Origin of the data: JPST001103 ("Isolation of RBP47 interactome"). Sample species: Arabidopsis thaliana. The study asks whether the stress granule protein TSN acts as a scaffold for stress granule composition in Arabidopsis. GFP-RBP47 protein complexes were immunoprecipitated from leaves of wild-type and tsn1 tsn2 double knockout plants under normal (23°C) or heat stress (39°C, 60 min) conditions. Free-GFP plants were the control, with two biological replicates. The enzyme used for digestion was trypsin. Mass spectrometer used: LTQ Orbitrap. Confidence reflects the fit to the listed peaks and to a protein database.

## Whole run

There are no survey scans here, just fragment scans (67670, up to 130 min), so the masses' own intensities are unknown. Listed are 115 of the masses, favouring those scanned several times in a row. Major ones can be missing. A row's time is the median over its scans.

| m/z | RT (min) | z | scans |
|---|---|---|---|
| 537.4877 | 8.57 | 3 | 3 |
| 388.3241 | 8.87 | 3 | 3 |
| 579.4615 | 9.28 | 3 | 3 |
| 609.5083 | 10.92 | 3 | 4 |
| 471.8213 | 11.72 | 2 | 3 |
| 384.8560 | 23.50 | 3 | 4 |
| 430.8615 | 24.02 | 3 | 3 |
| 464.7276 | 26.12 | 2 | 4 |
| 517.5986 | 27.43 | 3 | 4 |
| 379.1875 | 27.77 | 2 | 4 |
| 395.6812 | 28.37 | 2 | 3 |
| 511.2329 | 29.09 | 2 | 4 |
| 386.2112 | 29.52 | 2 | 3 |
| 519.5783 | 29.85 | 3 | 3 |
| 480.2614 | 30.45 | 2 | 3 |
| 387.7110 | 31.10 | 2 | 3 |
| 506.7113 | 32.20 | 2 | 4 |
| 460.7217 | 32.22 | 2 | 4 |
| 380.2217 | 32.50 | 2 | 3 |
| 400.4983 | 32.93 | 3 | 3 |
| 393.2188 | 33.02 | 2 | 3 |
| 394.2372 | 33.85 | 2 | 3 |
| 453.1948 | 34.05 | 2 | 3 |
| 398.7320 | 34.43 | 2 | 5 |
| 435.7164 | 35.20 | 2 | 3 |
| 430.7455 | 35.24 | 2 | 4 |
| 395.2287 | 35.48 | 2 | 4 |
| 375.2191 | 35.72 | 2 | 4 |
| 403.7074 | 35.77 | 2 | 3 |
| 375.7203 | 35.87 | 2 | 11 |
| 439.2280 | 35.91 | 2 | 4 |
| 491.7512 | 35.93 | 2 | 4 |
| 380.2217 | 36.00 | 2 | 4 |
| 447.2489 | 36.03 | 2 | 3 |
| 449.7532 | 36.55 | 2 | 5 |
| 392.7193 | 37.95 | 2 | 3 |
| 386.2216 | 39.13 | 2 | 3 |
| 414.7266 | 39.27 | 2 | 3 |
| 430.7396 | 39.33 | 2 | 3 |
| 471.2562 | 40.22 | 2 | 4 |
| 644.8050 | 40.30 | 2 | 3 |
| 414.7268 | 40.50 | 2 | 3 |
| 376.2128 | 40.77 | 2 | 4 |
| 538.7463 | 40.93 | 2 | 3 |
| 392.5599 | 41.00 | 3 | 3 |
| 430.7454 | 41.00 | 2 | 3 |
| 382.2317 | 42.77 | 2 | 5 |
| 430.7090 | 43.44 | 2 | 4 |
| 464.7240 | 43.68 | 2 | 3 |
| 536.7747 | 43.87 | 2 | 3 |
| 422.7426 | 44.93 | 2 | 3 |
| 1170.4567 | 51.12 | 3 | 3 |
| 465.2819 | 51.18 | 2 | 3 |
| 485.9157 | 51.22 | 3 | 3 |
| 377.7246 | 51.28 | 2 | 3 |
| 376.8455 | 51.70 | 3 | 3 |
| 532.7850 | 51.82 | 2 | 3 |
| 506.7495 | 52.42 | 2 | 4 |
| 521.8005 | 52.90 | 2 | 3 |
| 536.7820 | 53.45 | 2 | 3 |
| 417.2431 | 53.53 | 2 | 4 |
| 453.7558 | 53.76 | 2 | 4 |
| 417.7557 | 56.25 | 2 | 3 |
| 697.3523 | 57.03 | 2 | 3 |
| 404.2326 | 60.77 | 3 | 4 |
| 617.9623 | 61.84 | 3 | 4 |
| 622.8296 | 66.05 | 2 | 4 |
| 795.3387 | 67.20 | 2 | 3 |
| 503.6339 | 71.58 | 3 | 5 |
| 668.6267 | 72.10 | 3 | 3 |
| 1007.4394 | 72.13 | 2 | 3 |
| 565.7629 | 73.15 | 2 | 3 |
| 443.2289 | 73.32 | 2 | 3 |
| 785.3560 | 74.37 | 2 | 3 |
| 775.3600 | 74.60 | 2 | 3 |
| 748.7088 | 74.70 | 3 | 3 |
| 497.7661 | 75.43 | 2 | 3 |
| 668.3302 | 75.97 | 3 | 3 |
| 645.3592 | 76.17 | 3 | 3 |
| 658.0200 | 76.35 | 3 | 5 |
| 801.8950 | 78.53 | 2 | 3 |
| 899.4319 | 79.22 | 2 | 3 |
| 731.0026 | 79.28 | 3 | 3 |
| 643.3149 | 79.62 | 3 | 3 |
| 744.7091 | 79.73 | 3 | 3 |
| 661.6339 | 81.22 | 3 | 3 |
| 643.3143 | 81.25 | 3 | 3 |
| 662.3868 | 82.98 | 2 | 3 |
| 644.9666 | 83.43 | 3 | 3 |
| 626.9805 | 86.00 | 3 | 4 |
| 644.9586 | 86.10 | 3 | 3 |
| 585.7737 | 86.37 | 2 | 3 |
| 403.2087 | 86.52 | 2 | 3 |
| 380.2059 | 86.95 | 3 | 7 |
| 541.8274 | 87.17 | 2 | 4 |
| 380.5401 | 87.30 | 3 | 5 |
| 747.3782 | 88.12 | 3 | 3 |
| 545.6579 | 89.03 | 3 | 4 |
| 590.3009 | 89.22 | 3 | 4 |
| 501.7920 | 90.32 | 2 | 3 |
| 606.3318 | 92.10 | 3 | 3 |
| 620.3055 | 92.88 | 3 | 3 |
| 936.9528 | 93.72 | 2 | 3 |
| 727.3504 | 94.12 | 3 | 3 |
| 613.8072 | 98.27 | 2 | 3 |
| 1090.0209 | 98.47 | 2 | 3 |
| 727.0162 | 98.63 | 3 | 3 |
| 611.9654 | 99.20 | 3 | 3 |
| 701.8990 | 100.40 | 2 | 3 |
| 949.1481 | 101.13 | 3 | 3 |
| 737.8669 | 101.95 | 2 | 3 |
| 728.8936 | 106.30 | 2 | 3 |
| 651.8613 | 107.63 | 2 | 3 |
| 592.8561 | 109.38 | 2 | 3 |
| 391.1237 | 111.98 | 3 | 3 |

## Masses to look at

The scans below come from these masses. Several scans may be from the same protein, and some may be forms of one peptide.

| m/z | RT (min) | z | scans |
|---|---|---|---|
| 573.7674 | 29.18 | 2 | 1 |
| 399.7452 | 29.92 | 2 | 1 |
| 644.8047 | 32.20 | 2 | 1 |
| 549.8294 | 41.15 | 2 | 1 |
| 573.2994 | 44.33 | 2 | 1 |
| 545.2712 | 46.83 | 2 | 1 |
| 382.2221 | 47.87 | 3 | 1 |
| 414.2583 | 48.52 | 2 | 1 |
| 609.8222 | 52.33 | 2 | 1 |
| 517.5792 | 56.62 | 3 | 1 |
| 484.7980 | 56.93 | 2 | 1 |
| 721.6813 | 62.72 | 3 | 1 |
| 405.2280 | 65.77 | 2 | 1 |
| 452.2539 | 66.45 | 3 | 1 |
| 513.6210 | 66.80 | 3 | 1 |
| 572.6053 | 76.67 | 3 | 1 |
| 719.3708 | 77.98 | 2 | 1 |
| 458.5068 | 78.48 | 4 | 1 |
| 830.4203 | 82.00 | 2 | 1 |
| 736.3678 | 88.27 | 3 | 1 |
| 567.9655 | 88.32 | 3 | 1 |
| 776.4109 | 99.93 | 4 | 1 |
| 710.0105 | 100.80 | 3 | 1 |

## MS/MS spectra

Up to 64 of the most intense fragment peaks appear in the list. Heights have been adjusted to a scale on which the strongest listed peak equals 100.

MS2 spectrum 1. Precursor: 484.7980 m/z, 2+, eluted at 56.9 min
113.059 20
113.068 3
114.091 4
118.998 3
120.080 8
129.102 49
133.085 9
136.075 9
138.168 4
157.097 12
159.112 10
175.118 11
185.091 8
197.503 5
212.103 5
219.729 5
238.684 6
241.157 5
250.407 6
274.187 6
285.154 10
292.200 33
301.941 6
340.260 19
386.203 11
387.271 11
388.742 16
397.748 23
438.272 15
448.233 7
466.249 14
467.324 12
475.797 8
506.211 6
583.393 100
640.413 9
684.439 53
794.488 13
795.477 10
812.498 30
Sequence: GVQTPVIVR
Estimated probability: 99%
Lower-ranked matches: none close
Peak assignments:
- y1, 175.118
- y2, 274.187
- y3, 387.271
- y5, 583.393
- y5^2, 292.200
- y6, 684.439
- y7, 812.498
- b2, 157.097
- b3, 285.154
- b4, 386.203
- y7-NH3, 795.477
- y7-H2O^2, 397.748
- a2, 129.102
- prec-H2O^2, 475.797

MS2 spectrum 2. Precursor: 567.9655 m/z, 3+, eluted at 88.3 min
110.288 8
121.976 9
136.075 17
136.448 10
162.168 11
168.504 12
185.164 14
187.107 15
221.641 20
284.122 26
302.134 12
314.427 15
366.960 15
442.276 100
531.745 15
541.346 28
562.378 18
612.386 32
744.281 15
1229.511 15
Sequence: DSVVLSGGPDYAVPLGR
Estimated probability: 90%
Lower-ranked matches: none close
Peak assignments:
- y4, 442.276
- y4^2, 221.641
- y5, 541.346
- y6, 612.386
- b3, 302.134
- b3-H2O, 284.122
- internal SV, 187.107
- Imm-Y, 136.075

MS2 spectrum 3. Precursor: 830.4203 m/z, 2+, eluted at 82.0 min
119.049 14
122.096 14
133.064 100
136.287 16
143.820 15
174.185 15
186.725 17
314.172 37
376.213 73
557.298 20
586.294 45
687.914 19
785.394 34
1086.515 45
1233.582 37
Sequence: VDVIFSDVAQPDQAR
Estimated probability: 90%
Lower-ranked matches: none close
Peak assignments:
- y5, 586.294
- y7, 785.394
- y10, 1086.515
- y11, 1233.582
- b3, 314.172

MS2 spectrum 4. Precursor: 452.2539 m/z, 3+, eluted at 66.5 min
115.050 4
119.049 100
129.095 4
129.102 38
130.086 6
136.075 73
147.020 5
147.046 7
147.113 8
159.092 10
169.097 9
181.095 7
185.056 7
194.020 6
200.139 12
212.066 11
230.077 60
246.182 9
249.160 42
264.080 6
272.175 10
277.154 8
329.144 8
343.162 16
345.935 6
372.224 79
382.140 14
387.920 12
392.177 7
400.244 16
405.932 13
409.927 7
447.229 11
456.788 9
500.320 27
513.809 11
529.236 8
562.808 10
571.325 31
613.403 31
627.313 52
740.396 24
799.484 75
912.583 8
Sequence: GGVDNIWIKPGAK
Estimated probability: 99%
Lower-ranked matches: none close
Peak assignments:
- y1, 147.113
- y4, 372.224
- y5, 500.320
- y6, 613.403
- y7, 799.484
- y7^2, 400.244
- y8^2, 456.788
- y9^2, 513.809
- y10^2, 571.325
- b2, 115.050
- b4, 329.144
- y1-H2O, 129.102
- y1-NH3, 130.086
- y2-H2O, 200.139
- y10-NH3^2, 562.808
- internal DNI, 343.162
- Imm-W, 159.092

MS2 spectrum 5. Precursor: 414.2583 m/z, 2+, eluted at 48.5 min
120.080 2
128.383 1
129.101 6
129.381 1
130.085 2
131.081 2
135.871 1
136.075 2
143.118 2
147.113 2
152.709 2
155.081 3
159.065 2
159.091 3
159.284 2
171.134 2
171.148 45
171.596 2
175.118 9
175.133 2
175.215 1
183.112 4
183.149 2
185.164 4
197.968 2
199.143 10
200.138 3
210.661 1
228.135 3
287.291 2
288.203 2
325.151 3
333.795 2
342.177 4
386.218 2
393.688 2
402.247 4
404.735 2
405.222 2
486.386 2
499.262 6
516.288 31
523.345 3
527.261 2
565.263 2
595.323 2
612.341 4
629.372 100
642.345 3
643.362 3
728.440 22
Sequence: VVINNLR
Estimated probability: 99%
Lower-ranked matches: none close
Peak assignments:
- y1, 175.118
- y2, 288.203
- y3, 402.247
- y4, 516.288
- y5, 629.372
- y6, 728.440
- b2, 199.143
- y4-NH3, 499.262
- y5-NH3, 612.341
- a2, 171.148
- internal IN-CO, 200.138
- internal IN, 228.135
- internal INN, 342.177

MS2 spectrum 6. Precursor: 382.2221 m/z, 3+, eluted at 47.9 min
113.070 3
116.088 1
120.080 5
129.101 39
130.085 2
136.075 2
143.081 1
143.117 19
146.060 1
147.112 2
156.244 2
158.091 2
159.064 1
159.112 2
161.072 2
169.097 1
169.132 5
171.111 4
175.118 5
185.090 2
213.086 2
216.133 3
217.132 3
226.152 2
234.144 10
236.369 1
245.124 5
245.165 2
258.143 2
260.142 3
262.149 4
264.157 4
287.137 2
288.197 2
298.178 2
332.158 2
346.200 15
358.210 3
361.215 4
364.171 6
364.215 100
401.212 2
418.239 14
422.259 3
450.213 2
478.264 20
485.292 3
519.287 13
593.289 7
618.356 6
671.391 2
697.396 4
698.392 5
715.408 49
Sequence: LGMKPVTGVSR
Estimated probability: 99%
Lower-ranked matches: none close
Peak assignments:
- y1, 175.118
- y2, 262.149
- y3, 361.215
- y4, 418.239
- y5, 519.287
- y6, 618.356
- y7, 715.408
- y7^2, 358.210
- y8^2, 422.259
- b2, 171.111
- b5^2, 264.157
- b7^2, 364.215
- y1-NH3, 158.091
- y2-NH3, 245.124
- y4-NH3, 401.212
- y7-H2O, 697.396
- y7-NH3, 698.392
- a2, 143.117
- internal KP, 226.152
- internal VTG, 258.143
- internal MK, 260.142
- internal PVT, 298.178

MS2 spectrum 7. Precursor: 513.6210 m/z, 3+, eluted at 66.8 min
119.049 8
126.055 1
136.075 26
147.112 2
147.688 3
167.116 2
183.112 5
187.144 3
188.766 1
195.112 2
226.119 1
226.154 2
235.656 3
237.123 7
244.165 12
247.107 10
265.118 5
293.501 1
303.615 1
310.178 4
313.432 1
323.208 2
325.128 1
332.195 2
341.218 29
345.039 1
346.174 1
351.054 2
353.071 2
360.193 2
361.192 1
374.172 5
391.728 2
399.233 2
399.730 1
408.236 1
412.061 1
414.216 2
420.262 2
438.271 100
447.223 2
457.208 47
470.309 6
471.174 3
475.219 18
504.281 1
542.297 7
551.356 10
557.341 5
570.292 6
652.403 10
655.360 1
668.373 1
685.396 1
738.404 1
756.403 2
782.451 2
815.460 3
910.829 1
Sequence: IYHLQTPQSPVVR via the M+1 peak
Estimated probability: 85%
Lower-ranked matches: another sequence or form, probability 15%
Peak assignments:
- y4, 470.309
- y4^2, 235.656
- y5, 557.341
- y6, 685.396
- y7, 782.451
- y7^2, 391.728
- b3, 414.216
- b5, 655.360
- b6, 756.403
- y6-NH3, 668.373
- b6-H2O, 738.404
- Imm-Y, 136.075

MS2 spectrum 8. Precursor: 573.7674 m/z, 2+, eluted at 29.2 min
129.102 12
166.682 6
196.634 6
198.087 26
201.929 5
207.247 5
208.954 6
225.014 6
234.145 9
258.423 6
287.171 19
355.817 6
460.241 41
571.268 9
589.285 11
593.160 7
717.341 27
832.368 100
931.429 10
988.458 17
Sequence: ASGVDGAEPESK
Estimated probability: 99%
Lower-ranked matches: none close
Peak assignments:
- y2, 234.145
- y4, 460.241
- y5, 589.285
- y7, 717.341
- y8, 832.368
- y9, 931.429
- y10, 988.458
- y1-H2O, 129.102
- y5-H2O, 571.268
- b3-H2O, 198.087

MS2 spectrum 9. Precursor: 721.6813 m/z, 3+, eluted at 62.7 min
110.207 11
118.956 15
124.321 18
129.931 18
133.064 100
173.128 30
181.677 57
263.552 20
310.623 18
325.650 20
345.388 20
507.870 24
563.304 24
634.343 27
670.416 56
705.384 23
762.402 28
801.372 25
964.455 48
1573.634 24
Sequence: SIEEENVPTTVDSGAADTTVK
Estimated probability: 90%
Lower-ranked matches: none close
Peak assignments:
- y5, 563.304
- y6, 634.343
- y7, 705.384
- y8, 762.402
- y10, 964.455
- b7, 801.372
- a2, 173.128

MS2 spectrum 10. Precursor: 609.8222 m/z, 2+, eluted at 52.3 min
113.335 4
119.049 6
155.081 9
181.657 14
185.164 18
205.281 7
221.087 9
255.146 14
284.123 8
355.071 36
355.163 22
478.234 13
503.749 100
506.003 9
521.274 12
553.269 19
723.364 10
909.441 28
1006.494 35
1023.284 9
Sequence: LVPGEAVYNEK
Estimated probability: 90%
Lower-ranked matches: none close
Peak assignments:
- y4, 553.269
- y6, 723.364
- y8, 909.441
- y9, 1006.494
- y9^2, 503.749
- a2, 185.164
- internal PGEA, 355.163

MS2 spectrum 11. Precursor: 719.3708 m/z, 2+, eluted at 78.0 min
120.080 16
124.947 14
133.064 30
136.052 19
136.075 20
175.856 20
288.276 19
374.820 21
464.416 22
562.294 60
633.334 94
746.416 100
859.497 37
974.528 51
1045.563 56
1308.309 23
Sequence: FSSAADILAGTSAAR
Estimated probability: 90%
Lower-ranked matches: none close
Peak assignments:
- y6, 562.294
- y7, 633.334
- y8, 746.416
- y9, 859.497
- y10, 974.528
- y11, 1045.563
- Imm-F, 120.080

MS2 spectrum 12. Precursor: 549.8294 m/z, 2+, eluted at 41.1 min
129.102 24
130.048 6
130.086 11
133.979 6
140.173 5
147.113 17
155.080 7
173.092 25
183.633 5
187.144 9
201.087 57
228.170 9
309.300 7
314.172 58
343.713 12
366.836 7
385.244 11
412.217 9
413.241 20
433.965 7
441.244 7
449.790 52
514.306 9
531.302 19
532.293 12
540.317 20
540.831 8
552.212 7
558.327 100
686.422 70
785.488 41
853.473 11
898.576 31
Sequence: AELVKPGASVK
Estimated probability: 99%
Lower-ranked matches: none close
Peak assignments:
- y1, 147.113
- y6, 558.327
- y7, 686.422
- y7^2, 343.713
- y8, 785.488
- y9, 898.576
- y9^2, 449.790
- y10^2, 514.306
- b2, 201.087
- b3, 314.172
- b4, 413.241
- b9, 853.473
- y1-H2O, 129.102
- y1-NH3, 130.086
- y2-H2O, 228.170
- y6-H2O, 540.317
- a2, 173.092
- a4, 385.244
- prec-H2O^2, 540.831
- internal PG, 155.080
- internal PGASV, 412.217

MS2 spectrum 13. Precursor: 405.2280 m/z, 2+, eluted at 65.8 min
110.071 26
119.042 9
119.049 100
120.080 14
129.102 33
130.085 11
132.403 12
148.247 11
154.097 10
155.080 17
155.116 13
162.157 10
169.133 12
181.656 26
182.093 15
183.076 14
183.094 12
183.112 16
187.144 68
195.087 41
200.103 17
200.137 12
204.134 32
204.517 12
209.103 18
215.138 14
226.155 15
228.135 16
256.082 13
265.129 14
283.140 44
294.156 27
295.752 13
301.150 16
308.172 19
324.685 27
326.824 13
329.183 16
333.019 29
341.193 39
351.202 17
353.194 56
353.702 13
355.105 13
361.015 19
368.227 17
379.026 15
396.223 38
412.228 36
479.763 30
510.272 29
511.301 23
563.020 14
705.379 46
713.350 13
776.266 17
Sequence: none found
Seems to contain ions of: QATINIGTIGHVAHGK, 4+, precursor 404.98. Ions: b2 200.103, y2 204.134, b3 301.150, y3 341.193, y4 412.228, y5 511.301, y7 705.379

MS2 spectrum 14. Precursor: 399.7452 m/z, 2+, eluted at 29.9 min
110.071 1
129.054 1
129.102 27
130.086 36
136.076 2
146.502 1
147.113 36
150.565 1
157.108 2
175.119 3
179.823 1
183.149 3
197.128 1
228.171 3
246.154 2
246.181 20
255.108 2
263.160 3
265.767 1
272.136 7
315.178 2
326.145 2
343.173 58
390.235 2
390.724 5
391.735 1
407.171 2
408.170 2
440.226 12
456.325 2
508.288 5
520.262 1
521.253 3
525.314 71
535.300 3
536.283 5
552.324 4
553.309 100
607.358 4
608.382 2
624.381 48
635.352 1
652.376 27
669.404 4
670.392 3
Sequence: RDAPIVK
Estimated probability: 98%
Lower-ranked matches: none close
Peak assignments:
- y1, 147.113
- y2, 246.181
- b2, 272.136
- b3, 343.173
- b4, 440.226
- b5, 553.309
- b6, 652.376
- y1-H2O, 129.102
- y1-NH3, 130.086
- y2-H2O, 228.171
- b2-NH3, 255.108
- b3-NH3, 326.145
- b5-H2O, 535.300
- b5-NH3, 536.283
- b6-NH3, 635.352
- a3, 315.178
- a5, 525.314
- a6, 624.381

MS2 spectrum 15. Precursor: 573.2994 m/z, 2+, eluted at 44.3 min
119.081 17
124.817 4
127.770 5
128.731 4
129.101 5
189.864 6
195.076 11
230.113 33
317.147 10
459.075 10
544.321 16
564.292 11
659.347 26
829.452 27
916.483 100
Sequence: TQSGLDLQQR
Estimated probability: 90%
Lower-ranked matches: none close
Peak assignments:
- y4, 544.321
- y5, 659.347
- y7, 829.452
- y8, 916.483
- b2, 230.113
- b3, 317.147
- prec-H2O^2, 564.292

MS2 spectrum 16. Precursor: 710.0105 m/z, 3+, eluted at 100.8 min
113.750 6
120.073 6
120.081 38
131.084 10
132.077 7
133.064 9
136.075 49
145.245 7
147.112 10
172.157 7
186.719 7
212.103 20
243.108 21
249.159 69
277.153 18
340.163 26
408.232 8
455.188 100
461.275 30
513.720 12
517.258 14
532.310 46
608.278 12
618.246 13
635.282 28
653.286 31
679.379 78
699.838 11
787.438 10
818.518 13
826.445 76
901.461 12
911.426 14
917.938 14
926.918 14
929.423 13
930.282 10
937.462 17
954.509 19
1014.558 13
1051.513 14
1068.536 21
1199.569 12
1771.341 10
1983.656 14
Sequence: LYPNQDPTMNQFFANSLK
Estimated probability: 99%
Lower-ranked matches: none close
Peak assignments:
- y1, 147.112
- y4, 461.275
- y5, 532.310
- y6, 679.379
- y7, 826.445
- y8, 954.509
- y9, 1068.536
- y10, 1199.569
- b2, 277.153
- b8, 929.423
- y8-NH3, 937.462
- y9-NH3, 1051.513
- y16-NH3^2, 917.938
- b8-H2O, 911.426
- a2, 249.159
- internal PN, 212.103
- internal NQ, 243.108
- internal PNQ, 340.163
- internal PNQD, 455.188
- internal PNQDPT, 653.286
- Imm-F, 120.081
- Imm-Y, 136.075

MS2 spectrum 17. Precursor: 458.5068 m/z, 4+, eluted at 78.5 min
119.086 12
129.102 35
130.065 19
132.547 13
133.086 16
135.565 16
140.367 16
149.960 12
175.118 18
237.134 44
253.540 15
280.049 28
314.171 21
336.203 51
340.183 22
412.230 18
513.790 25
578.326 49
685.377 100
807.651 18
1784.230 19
Sequence: VHVIEPENVKPNLWR via the M+1 peak
Estimated probability: 90%
Lower-ranked matches: none close
Peak assignments:
- y1, 175.118
- y5, 685.377
- y8^2, 513.790
- b2, 237.134
- b3, 336.203
- b5, 578.326
- internal IEP, 340.183

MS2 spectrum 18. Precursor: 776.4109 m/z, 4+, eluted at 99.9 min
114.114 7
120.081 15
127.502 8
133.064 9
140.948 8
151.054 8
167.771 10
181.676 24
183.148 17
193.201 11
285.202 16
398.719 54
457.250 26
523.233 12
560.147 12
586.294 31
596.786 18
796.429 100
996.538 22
Sequence: VAASASSSQLPLPQNPKPSADFLPLEGGPAR
Estimated probability: 60%
Lower-ranked matches: another sequence or form, probability 40%
Peak assignments:
- y5, 457.250
- y6, 586.294
- y8, 796.429
- y8^2, 398.719
- Imm-F, 120.081

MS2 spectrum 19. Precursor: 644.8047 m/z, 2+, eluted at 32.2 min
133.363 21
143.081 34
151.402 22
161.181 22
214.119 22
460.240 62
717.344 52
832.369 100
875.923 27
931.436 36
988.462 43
Relative to scan 8, the neutral mass is about 142.07 Da heavier. Shared peaks include that scan's y4, y7, y8, y9 and y10.
Sequence: AAASGVDGAEPESK
Estimated probability: 99%
Lower-ranked matches: none close
Peak assignments:
- y4, 460.240
- y7, 717.344
- y8, 832.369
- y9, 931.436
- y10, 988.462
- b2, 143.081
- b3, 214.119

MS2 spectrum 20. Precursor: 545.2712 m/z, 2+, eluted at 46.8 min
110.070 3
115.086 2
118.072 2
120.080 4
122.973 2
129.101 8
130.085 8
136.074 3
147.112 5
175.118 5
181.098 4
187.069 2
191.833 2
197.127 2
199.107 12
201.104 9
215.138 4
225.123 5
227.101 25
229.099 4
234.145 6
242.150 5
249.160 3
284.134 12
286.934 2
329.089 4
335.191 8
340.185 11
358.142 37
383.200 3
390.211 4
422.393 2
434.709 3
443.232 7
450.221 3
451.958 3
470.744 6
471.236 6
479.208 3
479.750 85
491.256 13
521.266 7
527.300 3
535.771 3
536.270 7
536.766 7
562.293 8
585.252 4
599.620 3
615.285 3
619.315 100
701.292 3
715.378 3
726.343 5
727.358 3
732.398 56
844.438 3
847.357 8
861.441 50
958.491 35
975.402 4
Sequence: MPEIGATSQR
Estimated probability: 99%
Lower-ranked matches: none close
Peak assignments:
- y1, 175.118
- y3, 390.211
- y4, 491.256
- y5, 562.293
- y6, 619.315
- y7, 732.398
- y8, 861.441
- y9, 958.491
- y9^2, 479.750
- b2, 229.099
- b3, 358.142
- y7-NH3, 715.378
- y9-H2O^2, 470.744
- a2, 201.104
- prec-H2O^2, 536.270
- internal PE-CO, 199.107
- internal PE, 227.101
- internal IGA, 242.150
- internal PEI, 340.185

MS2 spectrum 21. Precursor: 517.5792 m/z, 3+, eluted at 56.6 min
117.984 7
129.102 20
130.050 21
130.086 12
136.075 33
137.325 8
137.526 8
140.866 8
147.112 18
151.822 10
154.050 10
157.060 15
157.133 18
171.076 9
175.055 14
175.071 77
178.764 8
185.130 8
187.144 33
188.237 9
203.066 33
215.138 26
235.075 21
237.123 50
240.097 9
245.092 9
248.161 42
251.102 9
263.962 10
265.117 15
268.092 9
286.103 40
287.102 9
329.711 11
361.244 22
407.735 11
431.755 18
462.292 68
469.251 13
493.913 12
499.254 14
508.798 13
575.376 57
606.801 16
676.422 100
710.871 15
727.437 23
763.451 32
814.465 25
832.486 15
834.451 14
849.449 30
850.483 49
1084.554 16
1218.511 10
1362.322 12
Sequence: DSTYSM(ox)SSTLTLTK
Estimated probability: 99%
Lower-ranked matches: none close
Peak assignments:
- y1, 147.112
- y2, 248.161
- y3, 361.244
- y4, 462.292
- y5, 575.376
- y6, 676.422
- y7, 763.451
- y8, 850.483
- y10, 1084.554
- b2, 203.066
- y1-H2O, 129.102
- y1-NH3, 130.086
- y6-H2O^2, 329.711
- b3-H2O, 286.103
- a2, 175.071
- internal TL-CO, 187.144
- internal TL, 215.138
- internal SM(ox), 235.075
- internal TY-CO, 237.123
- internal YS, 251.102
- internal TY, 265.117
- Imm-Y, 136.075

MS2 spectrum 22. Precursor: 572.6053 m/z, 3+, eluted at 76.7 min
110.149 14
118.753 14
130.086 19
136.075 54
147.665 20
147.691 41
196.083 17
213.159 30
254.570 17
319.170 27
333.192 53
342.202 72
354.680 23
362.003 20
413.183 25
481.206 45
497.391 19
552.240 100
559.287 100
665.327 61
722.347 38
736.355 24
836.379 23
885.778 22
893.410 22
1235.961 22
Sequence: DLHDAIASGNYPEWK
Estimated probability: 99%
Lower-ranked matches: none close
Peak assignments:
- y2, 333.192
- y4, 559.287
- y5, 722.347
- y6, 836.379
- y7, 893.410
- b4, 481.206
- b5, 552.240
- b6, 665.327
- b7, 736.355
- y1-NH3, 130.086
- internal PEW, 413.183
- Imm-Y, 136.075

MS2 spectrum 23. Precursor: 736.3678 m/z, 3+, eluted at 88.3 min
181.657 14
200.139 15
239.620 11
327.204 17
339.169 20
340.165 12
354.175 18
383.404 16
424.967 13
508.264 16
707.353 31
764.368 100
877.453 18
Sequence: NLVQSTTAAAGAGGMLGPYSGGAR
Estimated probability: 60%
Lower-ranked matches: another sequence or form, probability 40%
Peak assignments:
- y7, 707.353
- y7^2, 354.175
- y8, 764.368
- y9, 877.453
- b3, 327.204
- a2, 200.139

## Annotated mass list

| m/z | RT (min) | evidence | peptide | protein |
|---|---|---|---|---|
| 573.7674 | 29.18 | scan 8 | ASGVDGAEPESK | PSRP5 |
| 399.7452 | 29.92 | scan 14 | RDAPIVK | PER12 |
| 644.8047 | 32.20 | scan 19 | AAASGVDGAEPESK | PSRP5 |
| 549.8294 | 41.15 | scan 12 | AELVKPGASVK | - |
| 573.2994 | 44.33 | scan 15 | TQSGLDLQQR | NRPA2 |
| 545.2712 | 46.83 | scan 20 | MPEIGATSQR | At3g49470 |
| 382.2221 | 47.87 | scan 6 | LGMKPVTGVSR | At3g49470 |
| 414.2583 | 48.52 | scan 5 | VVINNLR | PER12 |
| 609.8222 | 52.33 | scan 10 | LVPGEAVYNEK | FIB1 (or a close relative) |
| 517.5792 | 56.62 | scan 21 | DSTYSM(ox)SSTLTLTK | - |
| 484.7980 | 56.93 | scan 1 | GVQTPVIVR | CAT3 (or a close relative) |
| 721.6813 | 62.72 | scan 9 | SIEEENVPTTVDSGAADTTVK | At2g30620 |
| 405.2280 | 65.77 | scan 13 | no label | - |
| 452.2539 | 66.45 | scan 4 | GGVDNIWIKPGAK | FIB1 (or a close relative) |
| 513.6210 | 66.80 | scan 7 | IYHLQTPQSPVVR via the M+1 peak | NRPA2 |
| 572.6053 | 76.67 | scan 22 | DLHDAIASGNYPEWK | CAT3 |
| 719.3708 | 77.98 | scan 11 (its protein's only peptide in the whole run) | FSSAADILAGTSAAR | MUSE7 (rests on one peptide) |
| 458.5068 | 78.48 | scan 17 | VHVIEPENVKPNLWR via the M+1 peak | AT5g04600/T32M21_200 (Q9LZ65) |
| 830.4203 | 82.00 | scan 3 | VDVIFSDVAQPDQAR | FIB1 (or a close relative) |
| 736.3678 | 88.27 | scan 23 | NLVQSTTAAAGAGGMLGPYSGGAR (uncertain) | Splicing factor, CC1-like protein (F4ILE1), if the peptide is right |
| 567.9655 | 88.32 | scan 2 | DSVVLSGGPDYAVPLGR | PER12 |
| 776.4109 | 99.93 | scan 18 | VAASASSSQLPLPQNPKPSADFLPLEGGPAR (uncertain) | AT5g04600/T32M21_200 (Q9LZ65), if the peptide is right |
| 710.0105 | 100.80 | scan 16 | LYPNQDPTMNQFFANSLK | PER12 |

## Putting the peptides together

- Scans 1 and 22: 2 peptides of Catalase-3 (CAT3, Q42547). These scans cover residues 94-102 and 254-268 of its 492 residues. 1 of the peptides could also come from a close relative.
- Scans 2, 5, 14 and 16: 4 peptides of Peroxidase 12 (PER12, Q96520). These scans cover residues 36-42, 121-127, 150-166 and 227-244 of its 358 residues.
- Scans 3, 4 and 10: 3 peptides of rRNA 2'-O-methyltransferase fibrillarin 1 (FIB1, Q9FEF8). These scans cover residues 94-104, 134-146 and 214-228 of its 308 residues. Each could also come from a close relative.
- Scans 6 and 20: 2 peptides of Nascent polypeptide-associated complex subunit alpha-like protein 2 (At3g49470, Q94JX9). These scans cover residues 83-93 and 145-154 of its 217 residues.
- Scans 7 and 15: 2 peptides of DNA-directed RNA polymerase I subunit 2 (NRPA2, F4I366). These scans cover residues 443-452 and 729-741 of its 1178 residues.
- Scans 8 and 19: 2 peptides of Large ribosomal subunit protein cL37 (PSRP5, Q9LER7). These scans cover residues 65-78 of its 148 residues.